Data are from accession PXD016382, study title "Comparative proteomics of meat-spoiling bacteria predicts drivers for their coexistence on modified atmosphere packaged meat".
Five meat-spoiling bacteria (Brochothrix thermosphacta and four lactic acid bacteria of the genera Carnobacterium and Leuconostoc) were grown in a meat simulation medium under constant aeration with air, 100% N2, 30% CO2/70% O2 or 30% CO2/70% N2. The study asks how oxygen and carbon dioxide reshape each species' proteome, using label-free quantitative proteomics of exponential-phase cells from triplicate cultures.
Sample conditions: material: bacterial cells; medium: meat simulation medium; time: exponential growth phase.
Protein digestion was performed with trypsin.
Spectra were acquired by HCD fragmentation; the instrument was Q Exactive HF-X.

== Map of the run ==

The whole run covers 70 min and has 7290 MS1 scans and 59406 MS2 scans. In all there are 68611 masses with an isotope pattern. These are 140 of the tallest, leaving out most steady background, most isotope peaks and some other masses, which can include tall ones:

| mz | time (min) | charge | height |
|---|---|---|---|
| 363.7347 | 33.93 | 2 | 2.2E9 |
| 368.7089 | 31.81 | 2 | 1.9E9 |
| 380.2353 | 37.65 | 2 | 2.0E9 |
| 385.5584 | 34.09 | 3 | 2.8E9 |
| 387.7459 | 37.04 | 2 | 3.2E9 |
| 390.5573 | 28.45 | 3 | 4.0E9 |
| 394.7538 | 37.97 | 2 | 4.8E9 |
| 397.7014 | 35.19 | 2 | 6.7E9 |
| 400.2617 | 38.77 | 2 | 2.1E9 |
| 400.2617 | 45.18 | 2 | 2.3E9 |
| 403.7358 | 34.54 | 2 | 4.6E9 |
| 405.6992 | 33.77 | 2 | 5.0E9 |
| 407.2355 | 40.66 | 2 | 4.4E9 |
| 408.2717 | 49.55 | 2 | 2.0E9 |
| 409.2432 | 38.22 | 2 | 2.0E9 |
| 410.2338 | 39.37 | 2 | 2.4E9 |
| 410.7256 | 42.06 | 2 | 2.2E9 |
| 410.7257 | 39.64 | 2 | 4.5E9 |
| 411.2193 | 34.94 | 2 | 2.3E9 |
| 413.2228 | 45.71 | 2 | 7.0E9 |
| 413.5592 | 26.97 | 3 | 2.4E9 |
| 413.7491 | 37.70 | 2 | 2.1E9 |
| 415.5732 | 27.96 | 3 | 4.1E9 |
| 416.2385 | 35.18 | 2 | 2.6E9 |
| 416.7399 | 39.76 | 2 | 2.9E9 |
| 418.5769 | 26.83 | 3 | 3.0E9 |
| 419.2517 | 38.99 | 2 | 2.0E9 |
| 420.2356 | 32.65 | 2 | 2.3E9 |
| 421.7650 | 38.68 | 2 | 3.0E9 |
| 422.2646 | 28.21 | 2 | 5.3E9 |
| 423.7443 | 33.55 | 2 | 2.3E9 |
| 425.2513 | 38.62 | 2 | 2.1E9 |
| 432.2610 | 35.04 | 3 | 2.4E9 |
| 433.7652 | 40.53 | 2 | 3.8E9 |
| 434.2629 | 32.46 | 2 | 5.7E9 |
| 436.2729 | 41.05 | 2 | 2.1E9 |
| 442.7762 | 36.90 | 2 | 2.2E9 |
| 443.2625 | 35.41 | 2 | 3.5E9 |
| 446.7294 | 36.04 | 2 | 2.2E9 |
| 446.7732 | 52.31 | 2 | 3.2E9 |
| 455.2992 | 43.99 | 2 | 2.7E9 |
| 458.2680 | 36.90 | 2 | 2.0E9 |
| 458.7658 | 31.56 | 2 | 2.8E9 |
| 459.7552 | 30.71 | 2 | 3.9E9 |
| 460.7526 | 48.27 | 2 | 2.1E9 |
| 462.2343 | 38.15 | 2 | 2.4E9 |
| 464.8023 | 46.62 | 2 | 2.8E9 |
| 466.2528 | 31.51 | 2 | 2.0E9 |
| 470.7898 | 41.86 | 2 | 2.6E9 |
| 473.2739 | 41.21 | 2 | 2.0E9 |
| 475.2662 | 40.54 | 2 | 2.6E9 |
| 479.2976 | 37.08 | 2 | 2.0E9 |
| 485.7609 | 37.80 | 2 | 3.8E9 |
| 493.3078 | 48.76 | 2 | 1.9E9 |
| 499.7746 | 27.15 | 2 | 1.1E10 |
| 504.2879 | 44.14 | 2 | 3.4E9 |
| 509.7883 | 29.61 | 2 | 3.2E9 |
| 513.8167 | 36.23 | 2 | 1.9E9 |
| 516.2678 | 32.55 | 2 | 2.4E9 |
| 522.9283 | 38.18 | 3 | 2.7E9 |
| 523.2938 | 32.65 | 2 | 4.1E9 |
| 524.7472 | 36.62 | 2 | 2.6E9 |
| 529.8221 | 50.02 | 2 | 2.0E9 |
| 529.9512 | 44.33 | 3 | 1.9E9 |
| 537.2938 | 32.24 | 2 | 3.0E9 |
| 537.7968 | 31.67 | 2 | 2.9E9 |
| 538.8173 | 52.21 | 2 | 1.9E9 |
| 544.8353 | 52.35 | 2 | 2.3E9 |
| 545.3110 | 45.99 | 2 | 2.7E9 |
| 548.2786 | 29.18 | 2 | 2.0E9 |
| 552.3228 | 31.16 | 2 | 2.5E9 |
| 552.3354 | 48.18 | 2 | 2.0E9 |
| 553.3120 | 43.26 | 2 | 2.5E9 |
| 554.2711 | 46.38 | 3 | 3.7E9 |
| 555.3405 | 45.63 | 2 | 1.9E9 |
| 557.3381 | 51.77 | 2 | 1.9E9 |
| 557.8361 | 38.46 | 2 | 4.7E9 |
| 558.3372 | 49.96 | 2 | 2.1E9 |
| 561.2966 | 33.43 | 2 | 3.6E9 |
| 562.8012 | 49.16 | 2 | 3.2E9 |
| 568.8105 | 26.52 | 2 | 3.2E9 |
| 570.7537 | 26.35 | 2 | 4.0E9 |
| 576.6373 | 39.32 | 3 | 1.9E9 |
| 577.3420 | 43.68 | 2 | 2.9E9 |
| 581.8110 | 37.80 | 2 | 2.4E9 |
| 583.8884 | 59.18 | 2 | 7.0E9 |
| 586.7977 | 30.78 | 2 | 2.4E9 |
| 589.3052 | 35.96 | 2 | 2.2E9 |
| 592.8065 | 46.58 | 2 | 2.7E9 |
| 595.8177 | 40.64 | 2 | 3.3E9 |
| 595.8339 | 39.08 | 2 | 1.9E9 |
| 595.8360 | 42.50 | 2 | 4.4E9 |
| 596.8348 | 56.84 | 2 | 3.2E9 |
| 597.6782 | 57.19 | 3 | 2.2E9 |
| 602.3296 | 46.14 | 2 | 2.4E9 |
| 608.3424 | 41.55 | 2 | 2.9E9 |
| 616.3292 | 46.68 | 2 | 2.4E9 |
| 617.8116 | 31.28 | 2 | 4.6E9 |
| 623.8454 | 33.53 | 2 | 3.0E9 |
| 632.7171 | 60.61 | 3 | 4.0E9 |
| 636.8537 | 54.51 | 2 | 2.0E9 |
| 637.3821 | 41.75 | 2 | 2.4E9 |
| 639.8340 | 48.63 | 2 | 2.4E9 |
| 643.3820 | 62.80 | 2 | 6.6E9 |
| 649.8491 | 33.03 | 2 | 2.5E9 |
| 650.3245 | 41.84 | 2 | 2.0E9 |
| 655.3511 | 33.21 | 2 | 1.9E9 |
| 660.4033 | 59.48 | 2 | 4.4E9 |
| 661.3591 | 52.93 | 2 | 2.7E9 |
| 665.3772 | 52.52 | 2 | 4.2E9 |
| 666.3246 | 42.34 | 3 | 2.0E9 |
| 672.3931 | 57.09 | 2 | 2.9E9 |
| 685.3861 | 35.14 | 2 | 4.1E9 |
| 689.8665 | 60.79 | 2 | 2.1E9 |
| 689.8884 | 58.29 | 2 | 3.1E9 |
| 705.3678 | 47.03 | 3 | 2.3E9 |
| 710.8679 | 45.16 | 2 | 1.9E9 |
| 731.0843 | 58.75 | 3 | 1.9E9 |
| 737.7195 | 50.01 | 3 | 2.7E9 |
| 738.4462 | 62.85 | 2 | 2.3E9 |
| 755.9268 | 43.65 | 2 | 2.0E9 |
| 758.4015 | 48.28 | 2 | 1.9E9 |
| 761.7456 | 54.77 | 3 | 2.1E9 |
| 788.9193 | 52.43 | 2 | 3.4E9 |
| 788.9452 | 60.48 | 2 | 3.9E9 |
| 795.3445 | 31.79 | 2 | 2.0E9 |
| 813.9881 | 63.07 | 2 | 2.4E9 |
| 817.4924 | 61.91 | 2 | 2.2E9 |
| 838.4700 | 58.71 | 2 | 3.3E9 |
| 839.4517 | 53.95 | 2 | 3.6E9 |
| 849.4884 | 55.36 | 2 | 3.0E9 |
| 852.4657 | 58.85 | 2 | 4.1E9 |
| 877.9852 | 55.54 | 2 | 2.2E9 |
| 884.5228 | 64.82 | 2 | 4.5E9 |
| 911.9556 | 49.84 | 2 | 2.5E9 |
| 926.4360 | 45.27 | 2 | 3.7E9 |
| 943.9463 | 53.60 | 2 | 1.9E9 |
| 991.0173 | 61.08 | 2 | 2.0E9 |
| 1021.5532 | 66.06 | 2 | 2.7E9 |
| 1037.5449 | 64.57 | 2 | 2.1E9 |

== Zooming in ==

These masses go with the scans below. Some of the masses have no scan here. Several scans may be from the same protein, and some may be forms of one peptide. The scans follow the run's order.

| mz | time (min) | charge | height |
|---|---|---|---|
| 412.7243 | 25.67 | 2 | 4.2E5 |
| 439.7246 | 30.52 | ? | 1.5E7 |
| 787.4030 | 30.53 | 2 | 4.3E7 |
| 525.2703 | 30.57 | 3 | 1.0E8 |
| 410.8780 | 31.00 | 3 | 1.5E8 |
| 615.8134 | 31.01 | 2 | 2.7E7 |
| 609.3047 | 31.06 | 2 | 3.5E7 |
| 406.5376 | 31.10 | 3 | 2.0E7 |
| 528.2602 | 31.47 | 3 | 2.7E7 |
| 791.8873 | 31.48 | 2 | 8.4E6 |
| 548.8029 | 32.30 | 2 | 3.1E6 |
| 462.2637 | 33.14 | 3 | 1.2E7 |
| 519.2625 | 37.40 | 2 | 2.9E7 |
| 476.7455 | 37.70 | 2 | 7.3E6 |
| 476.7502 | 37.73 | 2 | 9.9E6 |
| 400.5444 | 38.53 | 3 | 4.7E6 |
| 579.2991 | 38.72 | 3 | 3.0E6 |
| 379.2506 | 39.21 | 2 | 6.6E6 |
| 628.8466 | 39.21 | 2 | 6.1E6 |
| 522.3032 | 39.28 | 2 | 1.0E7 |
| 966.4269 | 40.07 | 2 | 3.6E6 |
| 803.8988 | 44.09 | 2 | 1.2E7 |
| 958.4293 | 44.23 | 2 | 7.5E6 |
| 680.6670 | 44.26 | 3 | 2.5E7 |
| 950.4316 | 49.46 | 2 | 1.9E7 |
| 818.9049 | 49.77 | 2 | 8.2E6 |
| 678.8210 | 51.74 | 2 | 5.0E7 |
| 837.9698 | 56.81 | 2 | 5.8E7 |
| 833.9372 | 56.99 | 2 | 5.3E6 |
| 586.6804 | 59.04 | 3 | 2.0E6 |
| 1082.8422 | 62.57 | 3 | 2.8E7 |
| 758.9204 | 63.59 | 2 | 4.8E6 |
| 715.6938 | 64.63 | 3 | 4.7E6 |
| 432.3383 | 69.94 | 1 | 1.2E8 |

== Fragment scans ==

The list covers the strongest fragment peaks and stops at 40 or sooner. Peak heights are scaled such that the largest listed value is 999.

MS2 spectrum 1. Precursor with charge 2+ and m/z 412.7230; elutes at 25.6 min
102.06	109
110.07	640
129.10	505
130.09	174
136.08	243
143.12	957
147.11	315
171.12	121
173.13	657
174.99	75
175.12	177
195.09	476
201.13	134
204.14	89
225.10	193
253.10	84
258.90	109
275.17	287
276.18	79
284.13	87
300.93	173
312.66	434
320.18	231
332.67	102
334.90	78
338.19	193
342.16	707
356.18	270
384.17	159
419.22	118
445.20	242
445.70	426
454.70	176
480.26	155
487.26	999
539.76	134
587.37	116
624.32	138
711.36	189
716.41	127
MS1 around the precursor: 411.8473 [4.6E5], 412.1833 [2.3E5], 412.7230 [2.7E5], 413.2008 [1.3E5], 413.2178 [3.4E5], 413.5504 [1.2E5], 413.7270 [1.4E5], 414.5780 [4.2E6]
Explained peaks:
110.07,imm(H)
129.10,y1-H2O+
130.09,y1-NH3+
147.11,y1+
173.13,a2+
201.13,b2+
204.14,y2+
275.17,y3+
284.13,int. PDA
312.66,y6++
320.18,b3-H2O+
338.19,b3+
356.18,y7++
487.26,y5+
624.32,y6+
711.36,y7+
Sequence: ISHPDAGK (prob. 0.99)

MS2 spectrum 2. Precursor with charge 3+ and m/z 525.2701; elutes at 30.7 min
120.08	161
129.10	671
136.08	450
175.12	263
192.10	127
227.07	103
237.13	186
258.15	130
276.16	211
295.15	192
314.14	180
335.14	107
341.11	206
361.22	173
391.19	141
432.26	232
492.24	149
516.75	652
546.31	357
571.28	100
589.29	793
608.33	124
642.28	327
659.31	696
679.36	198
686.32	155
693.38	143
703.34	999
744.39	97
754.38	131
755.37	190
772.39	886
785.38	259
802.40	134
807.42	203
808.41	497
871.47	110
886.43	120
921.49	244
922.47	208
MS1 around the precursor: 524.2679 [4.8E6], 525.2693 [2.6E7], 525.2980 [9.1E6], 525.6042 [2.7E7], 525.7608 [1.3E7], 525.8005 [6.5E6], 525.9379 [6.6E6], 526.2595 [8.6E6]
Explained peaks:
129.10,y1-H2O+
258.15,y2-H2O+
276.16,y2+
295.15,y5++
314.14,int. PTD
391.19,y3+
492.24,y4+
571.28,y5-H2O+
589.29,y5+
642.28,b6-NH3+
659.31,b6+
703.34,y6+
744.39,a7+
754.38,b7-H2O+
755.37,b7-NH3+
772.39,b7+
785.38,y7-NH3+
802.40,y7+
871.47,b8+
Sequence: KTEEGNLVNPTDEK (prob. 0.99)

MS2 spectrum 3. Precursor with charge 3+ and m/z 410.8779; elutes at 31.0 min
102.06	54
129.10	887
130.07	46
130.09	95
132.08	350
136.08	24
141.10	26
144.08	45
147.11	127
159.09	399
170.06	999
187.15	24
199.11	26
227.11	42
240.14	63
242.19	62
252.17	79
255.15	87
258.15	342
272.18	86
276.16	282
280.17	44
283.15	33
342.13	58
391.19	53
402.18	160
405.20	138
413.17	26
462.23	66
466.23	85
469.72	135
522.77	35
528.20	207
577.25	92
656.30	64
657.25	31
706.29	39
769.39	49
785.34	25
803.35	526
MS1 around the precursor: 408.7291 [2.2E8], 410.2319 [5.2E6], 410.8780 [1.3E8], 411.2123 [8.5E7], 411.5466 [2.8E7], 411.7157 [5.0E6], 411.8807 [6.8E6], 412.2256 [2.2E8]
Explained peaks:
102.06,imm(E)
129.10,y1-H2O+
130.07,y2-NH3++
130.09,y1-NH3+
147.11,y1+
159.09,imm(W)
199.11,int. PE-CO
227.11,int. PE
242.19,int. IK
258.15,y2-H2O+
272.18,a2+
276.16,y2+
342.13,int. PED
391.19,y3+
402.18,y7++
405.20,parent-NH3+++
413.17,int. PEDA
462.23,y4+
466.23,y8++
469.72,b8-NH3++
522.77,y9++
528.20,int. PEDAD
577.25,y5+
706.29,y6+
785.34,y7-H2O+
803.35,y7+
Sequence: WIKPEDADEK (prob. 0.99)

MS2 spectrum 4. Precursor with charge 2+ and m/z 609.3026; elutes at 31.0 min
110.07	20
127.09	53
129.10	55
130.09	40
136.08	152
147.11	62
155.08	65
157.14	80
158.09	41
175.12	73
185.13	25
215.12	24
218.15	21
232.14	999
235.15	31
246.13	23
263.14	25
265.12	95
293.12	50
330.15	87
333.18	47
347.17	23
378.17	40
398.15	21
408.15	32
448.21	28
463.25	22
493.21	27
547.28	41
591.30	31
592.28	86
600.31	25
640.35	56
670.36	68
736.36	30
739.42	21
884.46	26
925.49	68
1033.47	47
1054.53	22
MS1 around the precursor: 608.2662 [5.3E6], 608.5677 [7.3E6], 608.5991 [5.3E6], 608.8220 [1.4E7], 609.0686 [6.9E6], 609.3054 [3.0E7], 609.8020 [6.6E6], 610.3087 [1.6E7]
Explained peaks:
110.07,imm(H)
129.10,y1-H2O+
130.09,y1-NH3+
136.08,imm(Y)
147.11,y1+
265.12,a2+
293.12,b2+
408.15,b3+
463.25,y8++
640.35,y5+
739.42,y6+
925.49,y8+
1054.53,y9+
Sequence: YEDAVHQLDK (prob. 0.99)

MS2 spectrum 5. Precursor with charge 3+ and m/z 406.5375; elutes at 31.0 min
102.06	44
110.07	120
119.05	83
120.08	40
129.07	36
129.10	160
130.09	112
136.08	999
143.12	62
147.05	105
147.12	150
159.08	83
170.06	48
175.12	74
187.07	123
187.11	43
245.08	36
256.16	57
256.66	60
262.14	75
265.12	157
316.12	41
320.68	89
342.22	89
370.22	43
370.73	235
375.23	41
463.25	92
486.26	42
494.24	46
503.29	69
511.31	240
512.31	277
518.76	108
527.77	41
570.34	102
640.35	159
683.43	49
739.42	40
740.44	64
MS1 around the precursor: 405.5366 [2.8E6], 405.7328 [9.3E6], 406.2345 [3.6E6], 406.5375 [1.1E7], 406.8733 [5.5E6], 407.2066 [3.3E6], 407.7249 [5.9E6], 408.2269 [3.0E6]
Same neutral mass as scan 4, in a different charge state and at about the same time. Recurring here: scan 4's y1+, y5+, y6+ and y8++.
Explained peaks:
102.06,imm(E)
110.07,imm(H)
129.10,y1-H2O+
130.09,y1-NH3+
136.08,imm(Y)
147.12,y1+
159.08,int. DA-CO
187.07,int. DA
245.08,int. ED
262.14,y2+
265.12,a2+
316.12,int. EDA
320.68,y5++
370.22,y6++
375.23,y3+
463.25,y8++
486.26,y4-NH3+
503.29,y4+
518.76,y9-H2O++
527.77,y9++
640.35,y5+
739.42,y6+
Sequence: YEDAVHQLDK (prob. 0.99)

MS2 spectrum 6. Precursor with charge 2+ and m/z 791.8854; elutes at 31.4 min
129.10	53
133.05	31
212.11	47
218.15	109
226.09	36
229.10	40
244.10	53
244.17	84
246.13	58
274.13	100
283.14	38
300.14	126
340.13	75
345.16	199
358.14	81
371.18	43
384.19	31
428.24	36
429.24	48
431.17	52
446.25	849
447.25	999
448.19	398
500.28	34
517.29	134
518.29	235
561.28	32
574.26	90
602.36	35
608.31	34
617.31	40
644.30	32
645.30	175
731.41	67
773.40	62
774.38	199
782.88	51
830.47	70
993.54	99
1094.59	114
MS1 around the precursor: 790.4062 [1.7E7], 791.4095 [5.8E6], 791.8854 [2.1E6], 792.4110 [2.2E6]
Explained peaks:
129.10,y1-H2O+
226.09,b2-H2O+
244.10,b2+
244.17,y2+
340.13,b3-H2O+
358.14,b3+
602.36,y5+
731.41,y6+
782.88,parent-H2O++
830.47,y7+
993.54,y8+
1094.59,y9+
Sequence: ENNMTYVETEKPK (prob. 0.99)

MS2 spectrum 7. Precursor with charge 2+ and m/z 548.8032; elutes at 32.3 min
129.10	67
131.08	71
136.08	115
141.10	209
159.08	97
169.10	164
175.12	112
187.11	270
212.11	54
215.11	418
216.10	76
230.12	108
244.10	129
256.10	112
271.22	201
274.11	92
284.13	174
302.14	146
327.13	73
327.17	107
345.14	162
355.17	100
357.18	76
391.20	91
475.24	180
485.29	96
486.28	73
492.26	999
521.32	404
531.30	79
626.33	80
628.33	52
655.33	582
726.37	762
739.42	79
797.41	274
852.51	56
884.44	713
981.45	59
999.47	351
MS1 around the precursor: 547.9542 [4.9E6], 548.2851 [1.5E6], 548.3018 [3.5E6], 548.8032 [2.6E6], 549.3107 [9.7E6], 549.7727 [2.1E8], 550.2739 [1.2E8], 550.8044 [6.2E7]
Explained peaks:
129.10,y1-H2O+
216.10,a2+
244.10,b2+
357.18,b3+
626.33,y6+
739.42,y7+
852.51,y8+
Sequence: NELLGDHAVK selected as M+1 (prob. 0.70)

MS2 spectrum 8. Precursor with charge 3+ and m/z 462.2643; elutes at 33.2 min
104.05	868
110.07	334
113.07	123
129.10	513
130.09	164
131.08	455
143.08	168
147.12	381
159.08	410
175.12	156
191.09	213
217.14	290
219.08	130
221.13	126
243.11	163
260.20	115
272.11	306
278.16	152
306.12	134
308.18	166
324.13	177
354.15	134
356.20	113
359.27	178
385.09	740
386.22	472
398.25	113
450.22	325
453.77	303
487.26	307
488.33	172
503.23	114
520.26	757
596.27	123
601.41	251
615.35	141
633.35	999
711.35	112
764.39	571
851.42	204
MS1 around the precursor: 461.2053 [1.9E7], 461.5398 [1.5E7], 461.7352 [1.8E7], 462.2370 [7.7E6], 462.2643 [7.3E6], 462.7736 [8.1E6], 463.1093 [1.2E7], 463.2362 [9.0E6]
Against scan 1, the neutral mass is about 560.34 Da heavier. Shared peaks include scan 1's y1+, y5+ and y7+.
Explained peaks:
110.07,imm(H)
130.09,y1-NH3+
147.12,y1+
487.26,y5+
711.35,y7+
Sequence: KTFAIISHPDAGK (prob. 0.90)

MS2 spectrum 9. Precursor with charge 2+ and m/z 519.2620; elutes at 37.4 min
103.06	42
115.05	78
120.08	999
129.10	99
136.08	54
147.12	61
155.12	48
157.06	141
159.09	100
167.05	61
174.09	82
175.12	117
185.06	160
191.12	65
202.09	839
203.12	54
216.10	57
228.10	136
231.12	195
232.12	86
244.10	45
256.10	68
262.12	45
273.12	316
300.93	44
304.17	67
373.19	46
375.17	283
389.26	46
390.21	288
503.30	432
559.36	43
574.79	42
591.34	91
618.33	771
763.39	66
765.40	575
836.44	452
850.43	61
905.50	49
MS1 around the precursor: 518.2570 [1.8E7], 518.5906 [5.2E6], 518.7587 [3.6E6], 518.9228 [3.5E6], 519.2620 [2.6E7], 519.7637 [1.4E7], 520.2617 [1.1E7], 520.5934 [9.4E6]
Explained peaks:
120.08,imm(F)
174.09,a2+
175.12,y1+
185.06,b2-NH3+
202.09,b2+
216.10,int. SQ
256.10,b3-NH3+
273.12,b3+
373.19,y3-NH3+
390.21,y3+
503.30,y4+
618.33,y5+
765.40,y6+
836.44,y7+
Sequence: SNAFDISQR (prob. 0.99)

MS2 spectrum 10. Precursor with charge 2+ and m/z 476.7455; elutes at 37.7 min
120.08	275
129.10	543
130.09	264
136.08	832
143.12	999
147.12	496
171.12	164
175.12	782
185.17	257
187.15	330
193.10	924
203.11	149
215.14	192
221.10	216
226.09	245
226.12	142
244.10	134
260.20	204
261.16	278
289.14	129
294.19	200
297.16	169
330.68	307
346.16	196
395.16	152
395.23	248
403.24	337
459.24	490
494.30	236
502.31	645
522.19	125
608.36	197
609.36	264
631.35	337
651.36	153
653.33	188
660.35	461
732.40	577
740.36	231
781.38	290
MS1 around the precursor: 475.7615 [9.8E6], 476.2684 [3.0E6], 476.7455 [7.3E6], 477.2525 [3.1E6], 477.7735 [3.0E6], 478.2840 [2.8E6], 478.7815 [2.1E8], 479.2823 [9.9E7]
Explained peaks:
136.08,imm(Y)
175.12,y1+
193.10,a2+
221.10,b2+
403.24,y3+
502.31,y4+
631.35,y5+
732.40,y6+
Sequence: GYTEVLDR (prob. 0.99)

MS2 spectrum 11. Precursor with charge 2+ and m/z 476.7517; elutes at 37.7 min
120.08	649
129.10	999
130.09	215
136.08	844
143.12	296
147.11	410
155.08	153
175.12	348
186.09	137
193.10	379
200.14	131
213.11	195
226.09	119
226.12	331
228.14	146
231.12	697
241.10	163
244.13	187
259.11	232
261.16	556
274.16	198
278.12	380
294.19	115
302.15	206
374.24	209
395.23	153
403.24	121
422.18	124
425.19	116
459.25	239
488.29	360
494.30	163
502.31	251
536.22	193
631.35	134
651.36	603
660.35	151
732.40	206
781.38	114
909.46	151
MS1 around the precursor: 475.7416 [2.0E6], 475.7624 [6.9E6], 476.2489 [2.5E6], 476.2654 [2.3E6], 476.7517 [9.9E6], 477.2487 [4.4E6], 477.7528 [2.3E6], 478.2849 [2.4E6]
Same precursor as scan 10 and at about the same time. Shared peaks include that scan's y1+, y3+, y4+, y5+ and y6+.
Explained peaks:
136.08,imm(Y)
175.12,y1+
193.10,a2+
403.24,y3+
502.31,y4+
631.35,y5+
732.40,y6+
Sequence: GYTEVLDR (prob. 0.90)

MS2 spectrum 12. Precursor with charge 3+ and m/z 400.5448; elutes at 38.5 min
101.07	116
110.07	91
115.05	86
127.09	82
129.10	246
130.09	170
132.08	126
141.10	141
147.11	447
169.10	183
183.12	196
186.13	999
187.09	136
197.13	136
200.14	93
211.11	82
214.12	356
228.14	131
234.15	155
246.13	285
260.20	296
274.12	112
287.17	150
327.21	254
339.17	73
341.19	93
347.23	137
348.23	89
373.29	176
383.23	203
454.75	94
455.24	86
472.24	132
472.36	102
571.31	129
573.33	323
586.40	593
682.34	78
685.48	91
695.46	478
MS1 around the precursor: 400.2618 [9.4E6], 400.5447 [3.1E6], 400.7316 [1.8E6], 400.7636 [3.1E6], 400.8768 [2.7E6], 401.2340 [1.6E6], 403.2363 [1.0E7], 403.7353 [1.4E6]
Explained peaks:
110.07,imm(H)
130.09,y1-NH3+
147.11,y1+
246.13,a2+
274.12,b2+
472.24,y4+
571.31,y5+
682.34,y6-NH3+
Sequence: SWQVQVGHMK (prob. 0.90)

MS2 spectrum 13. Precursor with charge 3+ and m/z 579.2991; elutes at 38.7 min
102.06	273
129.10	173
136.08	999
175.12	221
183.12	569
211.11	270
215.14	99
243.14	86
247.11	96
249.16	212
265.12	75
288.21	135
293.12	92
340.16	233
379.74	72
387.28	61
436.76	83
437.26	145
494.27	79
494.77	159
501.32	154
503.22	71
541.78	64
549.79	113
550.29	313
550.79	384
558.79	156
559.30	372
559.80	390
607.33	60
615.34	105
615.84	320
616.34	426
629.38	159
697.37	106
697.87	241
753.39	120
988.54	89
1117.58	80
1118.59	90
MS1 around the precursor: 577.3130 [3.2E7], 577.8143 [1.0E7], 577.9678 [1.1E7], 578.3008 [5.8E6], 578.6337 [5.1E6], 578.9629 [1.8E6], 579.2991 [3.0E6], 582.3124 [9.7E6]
Explained peaks:
102.06,imm(E)
136.08,imm(Y)
175.12,y1+
288.21,y2+
387.28,y3+
436.76,y7++
494.27,y8++
501.32,y4+
549.79,y9-H2O++
558.79,y9++
615.34,y10++
629.38,y5+
Sequence: DVEYIEDDKQNVIR (prob. 0.99)

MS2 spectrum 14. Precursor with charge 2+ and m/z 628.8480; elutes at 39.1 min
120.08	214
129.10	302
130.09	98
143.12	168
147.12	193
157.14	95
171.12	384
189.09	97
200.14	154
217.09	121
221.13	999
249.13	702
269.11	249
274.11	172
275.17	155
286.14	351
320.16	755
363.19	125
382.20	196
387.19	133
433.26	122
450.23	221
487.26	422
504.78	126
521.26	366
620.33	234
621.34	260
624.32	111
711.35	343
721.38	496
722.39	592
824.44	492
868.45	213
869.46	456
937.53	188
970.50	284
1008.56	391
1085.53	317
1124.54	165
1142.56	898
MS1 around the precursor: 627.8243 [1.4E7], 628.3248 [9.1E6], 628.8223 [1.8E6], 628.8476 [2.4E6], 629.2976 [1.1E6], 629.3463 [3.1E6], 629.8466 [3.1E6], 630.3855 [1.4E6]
Compared with scan 8, this peptide measures about 128.09 Da lighter. The peaks in common include scan 8's y1+, y5+ and y7+.
Explained peaks:
120.08,imm(F)
129.10,y1-H2O+
130.09,y1-NH3+
147.12,y1+
221.13,a2+
249.13,b2+
275.17,y3+
320.16,b3+
487.26,y5+
504.78,y10++
620.33,parent-NH3++
624.32,y6+
711.35,y7+
824.44,y8+
937.53,y9+
1008.56,y10+
Sequence: TFAIISHPDAGK (prob. 0.99)

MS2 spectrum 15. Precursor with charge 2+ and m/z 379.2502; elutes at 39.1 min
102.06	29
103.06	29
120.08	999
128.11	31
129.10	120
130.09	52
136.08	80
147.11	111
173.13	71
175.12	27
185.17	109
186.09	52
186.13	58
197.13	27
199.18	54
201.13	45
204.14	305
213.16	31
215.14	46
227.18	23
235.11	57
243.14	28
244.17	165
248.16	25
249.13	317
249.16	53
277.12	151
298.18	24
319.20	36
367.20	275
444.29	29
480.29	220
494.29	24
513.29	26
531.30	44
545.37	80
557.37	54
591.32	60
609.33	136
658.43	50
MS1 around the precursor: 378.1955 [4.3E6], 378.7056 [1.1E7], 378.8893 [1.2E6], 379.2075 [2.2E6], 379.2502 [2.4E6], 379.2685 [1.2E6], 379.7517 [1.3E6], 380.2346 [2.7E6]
Explained peaks:
129.10,y1-H2O+
130.09,y1-NH3+
147.11,y1+
173.13,a2+
201.13,b2+
244.17,y2+
444.29,y4+
557.37,y5+
658.43,y6+
Sequence: VTITVPK (prob. 0.90)

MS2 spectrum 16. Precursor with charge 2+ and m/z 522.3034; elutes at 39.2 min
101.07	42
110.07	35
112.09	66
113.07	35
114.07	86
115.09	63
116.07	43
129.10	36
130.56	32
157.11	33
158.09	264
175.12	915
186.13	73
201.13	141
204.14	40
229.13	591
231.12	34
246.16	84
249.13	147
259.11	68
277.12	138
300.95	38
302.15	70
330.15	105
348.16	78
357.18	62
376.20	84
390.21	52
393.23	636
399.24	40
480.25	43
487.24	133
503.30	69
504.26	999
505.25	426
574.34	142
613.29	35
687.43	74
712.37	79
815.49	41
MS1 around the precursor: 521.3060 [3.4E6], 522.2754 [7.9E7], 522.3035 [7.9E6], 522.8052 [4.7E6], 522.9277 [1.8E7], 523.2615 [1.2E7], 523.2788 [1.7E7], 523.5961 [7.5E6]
Explained peaks:
101.07,imm(Q)
112.09,imm(R-NH3)
157.11,y1-H2O+
158.09,y1-NH3+
175.12,y1+
201.13,a2+
357.18,b3+
390.21,y3+
399.24,y7-H2O++
503.30,y4+
574.34,y5+
687.43,y6+
815.49,y7+
Sequence: LDQLAITNR (prob. 0.99)

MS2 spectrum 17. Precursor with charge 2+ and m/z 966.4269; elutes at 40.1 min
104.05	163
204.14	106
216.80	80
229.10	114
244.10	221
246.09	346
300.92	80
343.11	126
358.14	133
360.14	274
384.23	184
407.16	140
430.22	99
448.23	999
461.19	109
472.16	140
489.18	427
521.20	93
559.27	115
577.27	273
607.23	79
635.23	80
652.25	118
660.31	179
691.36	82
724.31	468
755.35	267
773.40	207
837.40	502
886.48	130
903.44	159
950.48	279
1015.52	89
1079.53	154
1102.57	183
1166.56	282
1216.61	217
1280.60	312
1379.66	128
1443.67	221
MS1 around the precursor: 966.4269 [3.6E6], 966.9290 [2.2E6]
Explained peaks:
104.05,imm(M)
204.14,y2+
229.10,int. NN
244.10,int. NE
246.09,b2+
343.11,b3-NH3+
358.14,int. NNE
360.14,b3+
384.23,y4-CH4SO+
407.16,int. NEY
430.22,y4-H2O+
448.23,y4+
461.19,a4+
472.16,b4-NH3+
489.18,b4+
521.20,int. NNEY
559.27,y5-H2O+
577.27,y5+
652.25,b5+
660.31,y6-CH4SO+
724.31,y6+
773.40,y7-CH4SO+
837.40,y7+
886.48,y8-CH4SO+
950.48,y8+
1015.52,y9-CH4SO+
1079.53,y9+
1102.57,y10-CH4SO+
1166.56,y10+
1216.61,y11-CH4SO+
1280.60,y11+
1379.66,y12-CH4SO+
1443.67,y12+
Sequence: MNNEYNSEIIM(ox)EPM(ox)GK (prob. 0.99)

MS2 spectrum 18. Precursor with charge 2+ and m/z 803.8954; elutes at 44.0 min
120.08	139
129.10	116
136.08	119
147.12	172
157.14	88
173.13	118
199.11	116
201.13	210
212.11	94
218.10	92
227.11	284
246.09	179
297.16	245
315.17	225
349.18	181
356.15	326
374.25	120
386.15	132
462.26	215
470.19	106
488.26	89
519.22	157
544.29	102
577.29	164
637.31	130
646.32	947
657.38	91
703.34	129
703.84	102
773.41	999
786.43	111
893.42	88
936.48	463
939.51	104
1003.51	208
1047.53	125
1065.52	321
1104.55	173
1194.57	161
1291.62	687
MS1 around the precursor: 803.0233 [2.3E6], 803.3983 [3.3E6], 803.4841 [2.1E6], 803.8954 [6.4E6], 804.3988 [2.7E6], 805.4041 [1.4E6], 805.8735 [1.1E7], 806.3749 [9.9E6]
Explained peaks:
129.10,y1-H2O+
136.08,imm(Y)
147.12,y1+
173.13,a2+
199.11,int. PE-CO
201.13,b2+
212.11,int. NP
227.11,int. PE
297.16,b3-H2O+
315.17,b3+
349.18,y3+
356.15,int. PEE
462.26,y4+
470.19,int. NPEE
519.22,int. PEEY
577.29,y5+
637.31,y11-H2O++
646.32,y11++
703.34,y12++
773.41,y7+
936.48,y8+
1065.52,y9+
1194.57,y10+
1291.62,y11+
Sequence: ISNPEEYPVDLSDK selected as M+1 (prob. 0.90)

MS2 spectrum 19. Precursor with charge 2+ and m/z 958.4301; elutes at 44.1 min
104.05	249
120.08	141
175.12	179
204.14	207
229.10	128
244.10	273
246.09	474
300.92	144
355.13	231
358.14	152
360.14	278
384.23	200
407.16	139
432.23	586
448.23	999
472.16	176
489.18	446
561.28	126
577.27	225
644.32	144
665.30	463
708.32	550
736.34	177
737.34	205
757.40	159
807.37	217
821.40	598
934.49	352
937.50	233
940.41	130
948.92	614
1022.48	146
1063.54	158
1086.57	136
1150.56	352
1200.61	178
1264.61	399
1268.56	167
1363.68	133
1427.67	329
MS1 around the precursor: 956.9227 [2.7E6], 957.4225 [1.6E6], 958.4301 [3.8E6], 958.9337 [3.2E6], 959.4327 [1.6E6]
Relative to scan 17, the neutral mass is about 15.99 Da lighter. Shared peaks include that scan's b2+, b3+, b4+, y2+, y4+ and y5+. Shifted by that mass: scan 17's y6+ to 708.32, y7+ to 821.40, y8+ to 934.49, y9+ to 1063.54, y10+ to 1150.56.
Explained peaks:
104.05,imm(M)
204.14,y2+
229.10,int. NN
244.10,int. NE
246.09,b2+
358.14,int. NNE
360.14,b3+
384.23,y4-CH4SO+
407.16,int. NEY
448.23,y4+
472.16,b4-NH3+
489.18,b4+
577.27,y5+
644.32,y6-CH4SO+
708.32,y6+
757.40,y7-CH4SO+
821.40,y7+
934.49,y8+
1063.54,y9+
1086.57,y10-CH4SO+
1150.56,y10+
1200.61,y11-CH4SO+
1264.61,y11+
1363.68,y12-CH4SO+
1427.67,y12+
Sequence: MNNEYNSEIIMEPM(ox)GK (prob. 0.60) / MNNEYNSEIIM(ox)EPMGK (prob. 0.40)
Localization is not certain.

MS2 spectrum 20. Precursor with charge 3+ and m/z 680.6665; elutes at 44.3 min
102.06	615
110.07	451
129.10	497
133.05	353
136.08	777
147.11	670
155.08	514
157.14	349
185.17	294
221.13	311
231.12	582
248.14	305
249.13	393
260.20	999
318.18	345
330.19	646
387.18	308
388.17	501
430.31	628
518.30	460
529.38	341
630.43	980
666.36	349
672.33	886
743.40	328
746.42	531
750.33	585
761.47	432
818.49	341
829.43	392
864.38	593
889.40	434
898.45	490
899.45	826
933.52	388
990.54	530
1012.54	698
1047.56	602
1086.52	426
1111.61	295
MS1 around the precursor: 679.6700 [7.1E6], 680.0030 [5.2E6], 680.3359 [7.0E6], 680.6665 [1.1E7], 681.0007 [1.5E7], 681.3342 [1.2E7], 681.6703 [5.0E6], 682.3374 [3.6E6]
Explained peaks:
102.06,imm(E)
110.07,imm(H)
129.10,y1-H2O+
136.08,imm(Y)
147.11,y1+
260.20,y2+
388.17,b3+
430.31,y4+
529.38,y5+
630.43,y6+
750.33,b7+
761.47,y7+
818.49,y8+
864.38,b8+
933.52,y9+
990.54,y10+
1047.56,y11+
Sequence: SYHYGAANEGGN(deam)GMTVAVLK (prob. 0.98)

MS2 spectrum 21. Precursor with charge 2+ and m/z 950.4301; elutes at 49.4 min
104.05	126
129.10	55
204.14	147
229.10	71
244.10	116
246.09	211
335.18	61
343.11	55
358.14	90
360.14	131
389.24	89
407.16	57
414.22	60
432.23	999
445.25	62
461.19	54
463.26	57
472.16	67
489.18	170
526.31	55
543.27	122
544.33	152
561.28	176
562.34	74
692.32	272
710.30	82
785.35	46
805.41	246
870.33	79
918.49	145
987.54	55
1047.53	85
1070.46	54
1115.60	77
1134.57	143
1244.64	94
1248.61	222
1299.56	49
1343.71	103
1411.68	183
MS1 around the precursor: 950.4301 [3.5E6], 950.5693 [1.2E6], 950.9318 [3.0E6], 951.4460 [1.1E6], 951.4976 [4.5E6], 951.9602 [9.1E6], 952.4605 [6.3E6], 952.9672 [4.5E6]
Compared with scan 17, the neutral mass is about 31.99 Da lighter. Shared peaks include scan 17's b2+, b3+, b4+ and y2+. Moved by the same mass: scan 17's y6+ to 692.32, y7+ to 805.41, y8+ to 918.49, y9+ to 1047.53, y10+ to 1134.57.
Explained peaks:
104.05,imm(M)
129.10,y1-H2O+
204.14,y2+
229.10,int. NN
244.10,int. NE
246.09,b2+
335.18,y3+
343.11,b3-NH3+
358.14,int. NNE
360.14,b3+
407.16,int. NEY
414.22,y4-H2O+
432.23,y4+
461.19,a4+
472.16,b4-NH3+
489.18,b4+
543.27,y5-H2O+
561.28,y5+
692.32,y6+
805.41,y7+
918.49,y8+
1047.53,y9+
1134.57,y10+
1248.61,y11+
1411.68,y12+
Sequence: MNNEYNSEIIMEPMGK (prob. 0.99)
Looks chimeric with: EVLM(ox)LTQTVC(cam)PYC(cam)DR [z=2] - y5+ 710.30, y6+ 870.33, y8+ 1070.46, y10+ 1299.56

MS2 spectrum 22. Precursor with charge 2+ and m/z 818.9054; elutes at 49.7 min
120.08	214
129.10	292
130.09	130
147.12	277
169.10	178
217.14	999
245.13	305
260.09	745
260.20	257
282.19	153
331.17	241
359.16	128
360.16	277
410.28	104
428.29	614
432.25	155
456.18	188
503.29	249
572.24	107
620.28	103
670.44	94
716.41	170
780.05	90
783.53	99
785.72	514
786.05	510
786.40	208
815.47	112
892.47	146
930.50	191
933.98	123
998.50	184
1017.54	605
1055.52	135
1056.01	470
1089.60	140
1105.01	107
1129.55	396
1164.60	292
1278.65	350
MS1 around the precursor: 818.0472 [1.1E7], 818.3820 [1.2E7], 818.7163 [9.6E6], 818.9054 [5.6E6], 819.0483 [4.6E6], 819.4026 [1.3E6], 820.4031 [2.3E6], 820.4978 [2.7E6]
Explained peaks:
120.08,imm(F)
129.10,y1-H2O+
130.09,y1-NH3+
147.12,y1+
260.09,b3+
260.20,y2+
331.17,a4+
359.16,b4+
432.25,y4+
456.18,b5-NH3+
503.29,y5+
620.28,b6+
716.41,y7+
815.47,y8+
930.50,y9+
1017.54,y10+
1164.60,y11+
1278.65,y12+
Sequence: SGDVNFSDVNVAGDLK (prob. 0.99)

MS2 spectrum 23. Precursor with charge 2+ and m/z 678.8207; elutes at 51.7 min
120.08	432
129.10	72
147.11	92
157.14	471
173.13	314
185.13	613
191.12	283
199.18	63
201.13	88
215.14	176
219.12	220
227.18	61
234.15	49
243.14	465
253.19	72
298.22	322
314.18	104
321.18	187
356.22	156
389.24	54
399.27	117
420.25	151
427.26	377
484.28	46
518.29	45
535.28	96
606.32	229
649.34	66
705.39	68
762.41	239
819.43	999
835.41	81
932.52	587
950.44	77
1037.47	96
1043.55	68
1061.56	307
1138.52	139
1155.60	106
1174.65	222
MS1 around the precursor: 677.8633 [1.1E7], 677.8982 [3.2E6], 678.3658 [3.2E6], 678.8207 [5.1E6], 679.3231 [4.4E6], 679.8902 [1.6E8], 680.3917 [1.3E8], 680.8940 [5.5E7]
Explained peaks:
120.08,imm(F)
129.10,y1-H2O+
147.11,y1+
191.12,a2+
219.12,b2+
389.24,y3+
518.29,y4+
649.34,y5+
835.41,y6+
950.44,y7+
1037.47,y8+
1138.52,y9+
Sequence: FATSDWMEIEK (prob. 0.99)

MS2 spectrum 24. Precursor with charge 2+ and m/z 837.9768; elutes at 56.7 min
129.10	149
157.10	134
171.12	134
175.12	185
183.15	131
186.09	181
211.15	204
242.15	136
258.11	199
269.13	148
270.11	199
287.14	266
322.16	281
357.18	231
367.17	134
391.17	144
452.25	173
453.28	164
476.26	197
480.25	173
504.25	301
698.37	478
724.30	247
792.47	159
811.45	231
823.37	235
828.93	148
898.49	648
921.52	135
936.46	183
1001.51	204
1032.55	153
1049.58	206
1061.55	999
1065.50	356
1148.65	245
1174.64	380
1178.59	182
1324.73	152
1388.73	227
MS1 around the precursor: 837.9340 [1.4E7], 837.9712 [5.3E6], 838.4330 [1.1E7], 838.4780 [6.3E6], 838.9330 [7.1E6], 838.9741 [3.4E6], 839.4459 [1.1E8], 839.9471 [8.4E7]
Explained peaks:
129.10,a2+
157.10,b2+
452.25,y8-H2O++
792.47,y7+
921.52,y8+
1032.55,y9-NH3+
1049.58,y9+
1148.65,y10+
Sequence: GVEQLVQEGAIQLYK (prob. 0.90)

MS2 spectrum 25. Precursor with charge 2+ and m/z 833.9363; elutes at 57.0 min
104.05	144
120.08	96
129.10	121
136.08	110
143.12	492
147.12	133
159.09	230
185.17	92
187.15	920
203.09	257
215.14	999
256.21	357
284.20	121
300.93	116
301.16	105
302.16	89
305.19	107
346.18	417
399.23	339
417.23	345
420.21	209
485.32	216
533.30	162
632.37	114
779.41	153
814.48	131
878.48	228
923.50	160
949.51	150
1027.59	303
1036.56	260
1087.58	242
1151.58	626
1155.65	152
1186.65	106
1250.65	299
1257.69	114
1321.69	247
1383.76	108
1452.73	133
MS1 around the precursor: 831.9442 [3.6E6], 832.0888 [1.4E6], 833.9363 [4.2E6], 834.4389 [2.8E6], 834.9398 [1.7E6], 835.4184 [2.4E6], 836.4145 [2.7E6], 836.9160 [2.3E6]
Explained peaks:
104.05,imm(M)
129.10,y1-H2O+
147.12,y1+
187.15,a2+
203.09,int. MA
215.14,b2+
302.16,int. MAV
305.19,y3+
346.18,b3+
417.23,b4+
420.21,y4+
533.30,y5+
632.37,y6+
779.41,y7+
814.48,y8-CH4SO+
878.48,y8+
949.51,y9+
1036.56,y10+
1087.58,y11-CH4SO+
1151.58,y11+
1186.65,y12-CH4SO+
1250.65,y12+
1257.69,y13-CH4SO+
1321.69,y13+
1452.73,y14+
Sequence: TLMAVDSAVM(ox)VIDSAK (prob. 0.99)

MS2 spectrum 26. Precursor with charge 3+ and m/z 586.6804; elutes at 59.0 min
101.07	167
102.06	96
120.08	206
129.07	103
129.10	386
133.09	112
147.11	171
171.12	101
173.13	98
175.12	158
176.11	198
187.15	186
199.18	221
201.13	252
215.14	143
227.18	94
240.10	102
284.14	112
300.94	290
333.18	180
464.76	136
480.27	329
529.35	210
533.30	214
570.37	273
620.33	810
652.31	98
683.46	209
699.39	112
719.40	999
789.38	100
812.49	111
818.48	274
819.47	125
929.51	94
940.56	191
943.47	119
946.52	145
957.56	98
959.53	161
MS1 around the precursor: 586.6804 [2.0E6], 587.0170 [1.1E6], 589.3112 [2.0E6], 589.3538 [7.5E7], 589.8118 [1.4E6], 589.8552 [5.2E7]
Explained peaks:
101.07,imm(Q)
102.06,imm(E)
129.10,y1-H2O+
147.11,y1+
171.12,int. LG
173.13,int. SL-CO
199.18,int. LI-CO
201.13,int. SL
227.18,int. LI
333.18,y3+
464.76,y9-H2O++
533.30,y5+
570.37,b5+
620.33,y6+
683.46,b6+
719.40,y7+
812.49,b7+
818.48,y8+
929.51,y9-NH3+
940.56,b8+
946.52,y9+
Sequence: IKQSLIEQVVSSLGEK (prob. 0.99)

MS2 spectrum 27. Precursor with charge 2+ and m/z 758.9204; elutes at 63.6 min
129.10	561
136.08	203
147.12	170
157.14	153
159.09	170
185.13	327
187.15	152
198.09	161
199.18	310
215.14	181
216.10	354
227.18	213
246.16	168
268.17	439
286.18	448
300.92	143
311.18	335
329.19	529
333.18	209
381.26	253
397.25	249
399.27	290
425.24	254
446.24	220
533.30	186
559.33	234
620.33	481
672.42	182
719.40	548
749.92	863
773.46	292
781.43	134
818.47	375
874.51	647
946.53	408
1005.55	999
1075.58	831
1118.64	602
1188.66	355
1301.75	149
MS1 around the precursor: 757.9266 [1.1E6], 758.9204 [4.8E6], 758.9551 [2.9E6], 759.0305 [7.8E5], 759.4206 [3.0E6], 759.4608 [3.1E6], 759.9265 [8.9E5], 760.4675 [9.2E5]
Compared with scan 26, the neutral mass is about 241.19 Da lighter. Shared peaks include that scan's y1+, y3+, y5+, y6+, y7+, y8+ and y9+. Shifted by that mass: that scan's b5+ to 329.19 (b3+ here).
Explained peaks:
129.10,y1-H2O+
147.12,y1+
198.09,b2-H2O+
199.18,int. LI-CO
216.10,b2+
227.18,int. LI
311.18,b3-H2O+
329.19,b3+
333.18,y3+
425.24,b4-NH3+
533.30,y5+
620.33,y6+
719.40,y7+
749.92,parent-H2O++
818.47,y8+
946.53,y9+
1075.58,y10+
1188.66,y11+
1301.75,y12+
Sequence: QSLIEQVVSSLGEK (prob. 0.90)
Looks chimeric with: IATLLMTTLIAEAR [z=2] - b2+ 185.13, y2+ 246.16, b3+ 286.18, b4+ 399.27, y4+ 446.24, y5+ 559.33, y6+ 672.42, y7+ 773.46, y8+ 874.51, y9+ 1005.55, y10+ 1118.64

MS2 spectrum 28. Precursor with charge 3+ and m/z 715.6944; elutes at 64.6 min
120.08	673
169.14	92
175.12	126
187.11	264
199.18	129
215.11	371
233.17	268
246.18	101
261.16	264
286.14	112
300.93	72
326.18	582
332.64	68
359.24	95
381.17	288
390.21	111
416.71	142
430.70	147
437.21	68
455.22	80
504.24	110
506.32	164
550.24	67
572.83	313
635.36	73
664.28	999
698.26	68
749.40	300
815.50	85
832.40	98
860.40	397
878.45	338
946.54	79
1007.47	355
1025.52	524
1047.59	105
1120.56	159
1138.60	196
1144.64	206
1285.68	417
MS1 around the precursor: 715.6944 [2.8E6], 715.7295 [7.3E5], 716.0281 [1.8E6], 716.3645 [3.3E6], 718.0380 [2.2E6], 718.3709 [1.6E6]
Explained peaks:
120.08,imm(F)
175.12,y1+
233.17,int. FL-CO
261.16,int. FL
332.64,b5++
359.24,y3+
381.17,b6++
390.21,int. LFE
430.70,b7++
504.24,b8++
506.32,y4+
550.24,b4+
635.36,y5+
664.28,b5+
749.40,y6+
832.40,a7+
860.40,b7+
878.45,y7+
1007.47,b8+
1025.52,y8+
1120.56,b9+
1138.60,y9+
1285.68,y10+
Sequence: DRYDNPVFLFENEFALR (prob. 0.99)

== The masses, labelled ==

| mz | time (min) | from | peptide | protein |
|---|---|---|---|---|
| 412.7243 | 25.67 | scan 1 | ISHPDAGK | prfC |
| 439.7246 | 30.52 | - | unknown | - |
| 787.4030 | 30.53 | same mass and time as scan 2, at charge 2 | KTEEGNLVNPTDEK | prfC |
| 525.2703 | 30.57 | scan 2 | KTEEGNLVNPTDEK | prfC |
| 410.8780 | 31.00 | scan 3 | WIKPEDADEK | prfC |
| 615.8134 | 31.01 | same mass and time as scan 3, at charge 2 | WIKPEDADEK | prfC |
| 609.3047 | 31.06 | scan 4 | YEDAVHQLDK | mutSB |
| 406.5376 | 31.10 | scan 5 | YEDAVHQLDK | mutSB |
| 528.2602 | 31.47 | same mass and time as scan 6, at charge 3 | ENNMTYVETEKPK | mutSB |
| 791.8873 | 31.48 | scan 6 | ENNMTYVETEKPK | mutSB |
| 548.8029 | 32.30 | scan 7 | NELLGDHAVK selected as M+1 (uncertain) | prfC, if the peptide is right |
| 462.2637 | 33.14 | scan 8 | KTFAIISHPDAGK | prfC |
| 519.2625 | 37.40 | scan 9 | SNAFDISQR | mutSB |
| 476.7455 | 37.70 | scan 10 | GYTEVLDR | Cadherin domain-containing protein (A0A1D2LFK6) |
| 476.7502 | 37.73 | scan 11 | GYTEVLDR | Cadherin domain-containing protein (A0A1D2LFK6) |
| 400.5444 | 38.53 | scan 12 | SWQVQVGHMK | mutSB |
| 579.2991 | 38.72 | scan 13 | DVEYIEDDKQNVIR | rpsH |
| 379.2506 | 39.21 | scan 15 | VTITVPK | DUF4097 domain-containing protein (A0A1D2LT64) |
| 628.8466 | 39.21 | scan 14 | TFAIISHPDAGK | prfC |
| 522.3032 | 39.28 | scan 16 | LDQLAITNR | DUF4097 domain-containing protein (A0A1D2LT64) |
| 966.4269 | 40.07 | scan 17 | MNNEYNSEIIM(ox)EPM(ox)GK | prfC |
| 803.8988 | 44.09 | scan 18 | ISNPEEYPVDLSDK selected as M+1 | Nicotinate phosphoribosyltransferase (A0A1D2LI65) |
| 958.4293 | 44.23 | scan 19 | MNNEYNSEIIMEPM(ox)GK (site uncertain) | prfC |
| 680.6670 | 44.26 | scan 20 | SYHYGAANEGGN(deam)GMTVAVLK | mutSB |
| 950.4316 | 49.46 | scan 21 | MNNEYNSEIIMEPMGK | prfC |
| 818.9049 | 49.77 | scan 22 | SGDVNFSDVNVAGDLK | DUF4097 domain-containing protein (A0A1D2LT64) |
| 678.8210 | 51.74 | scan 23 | FATSDWMEIEK | prfC |
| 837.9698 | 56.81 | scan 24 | GVEQLVQEGAIQLYK | prfC |
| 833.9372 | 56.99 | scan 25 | TLMAVDSAVM(ox)VIDSAK | prfC |
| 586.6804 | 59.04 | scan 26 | IKQSLIEQVVSSLGEK | mutSB |
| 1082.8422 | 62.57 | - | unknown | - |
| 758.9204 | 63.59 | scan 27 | QSLIEQVVSSLGEK | mutSB |
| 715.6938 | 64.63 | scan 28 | DRYDNPVFLFENEFALR | prfC |
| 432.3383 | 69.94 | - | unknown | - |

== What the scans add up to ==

- Scans 1, 2, 3, 8, 14, 17, 19, 21, 23, 24, 25 and 28: 10 peptides of Peptide chain release factor 3 (prfC, A0A1D2K1X5). These scans cover residues 13-25, 53-63, 101-116, 281-294, 415-429, 453-468, 473-482 and 493-509 of its 524 residues. Scan 7 may belong here too.
- Scans 4, 5, 6, 9, 12, 20, 26 and 27: 7 peptides of Endonuclease MutS2 (mutSB, A0A1D2L830). These scans cover residues 14-29, 489-497, 665-674, 679-691, 716-725 and 765-784 of its 784 residues.
- Scans 15, 16 and 22: 3 peptides of DUF4097 domain-containing protein (CNY62_02700, A0A1D2LT64). These scans cover residues 116-122, 126-134 and 154-169 of its 312 residues.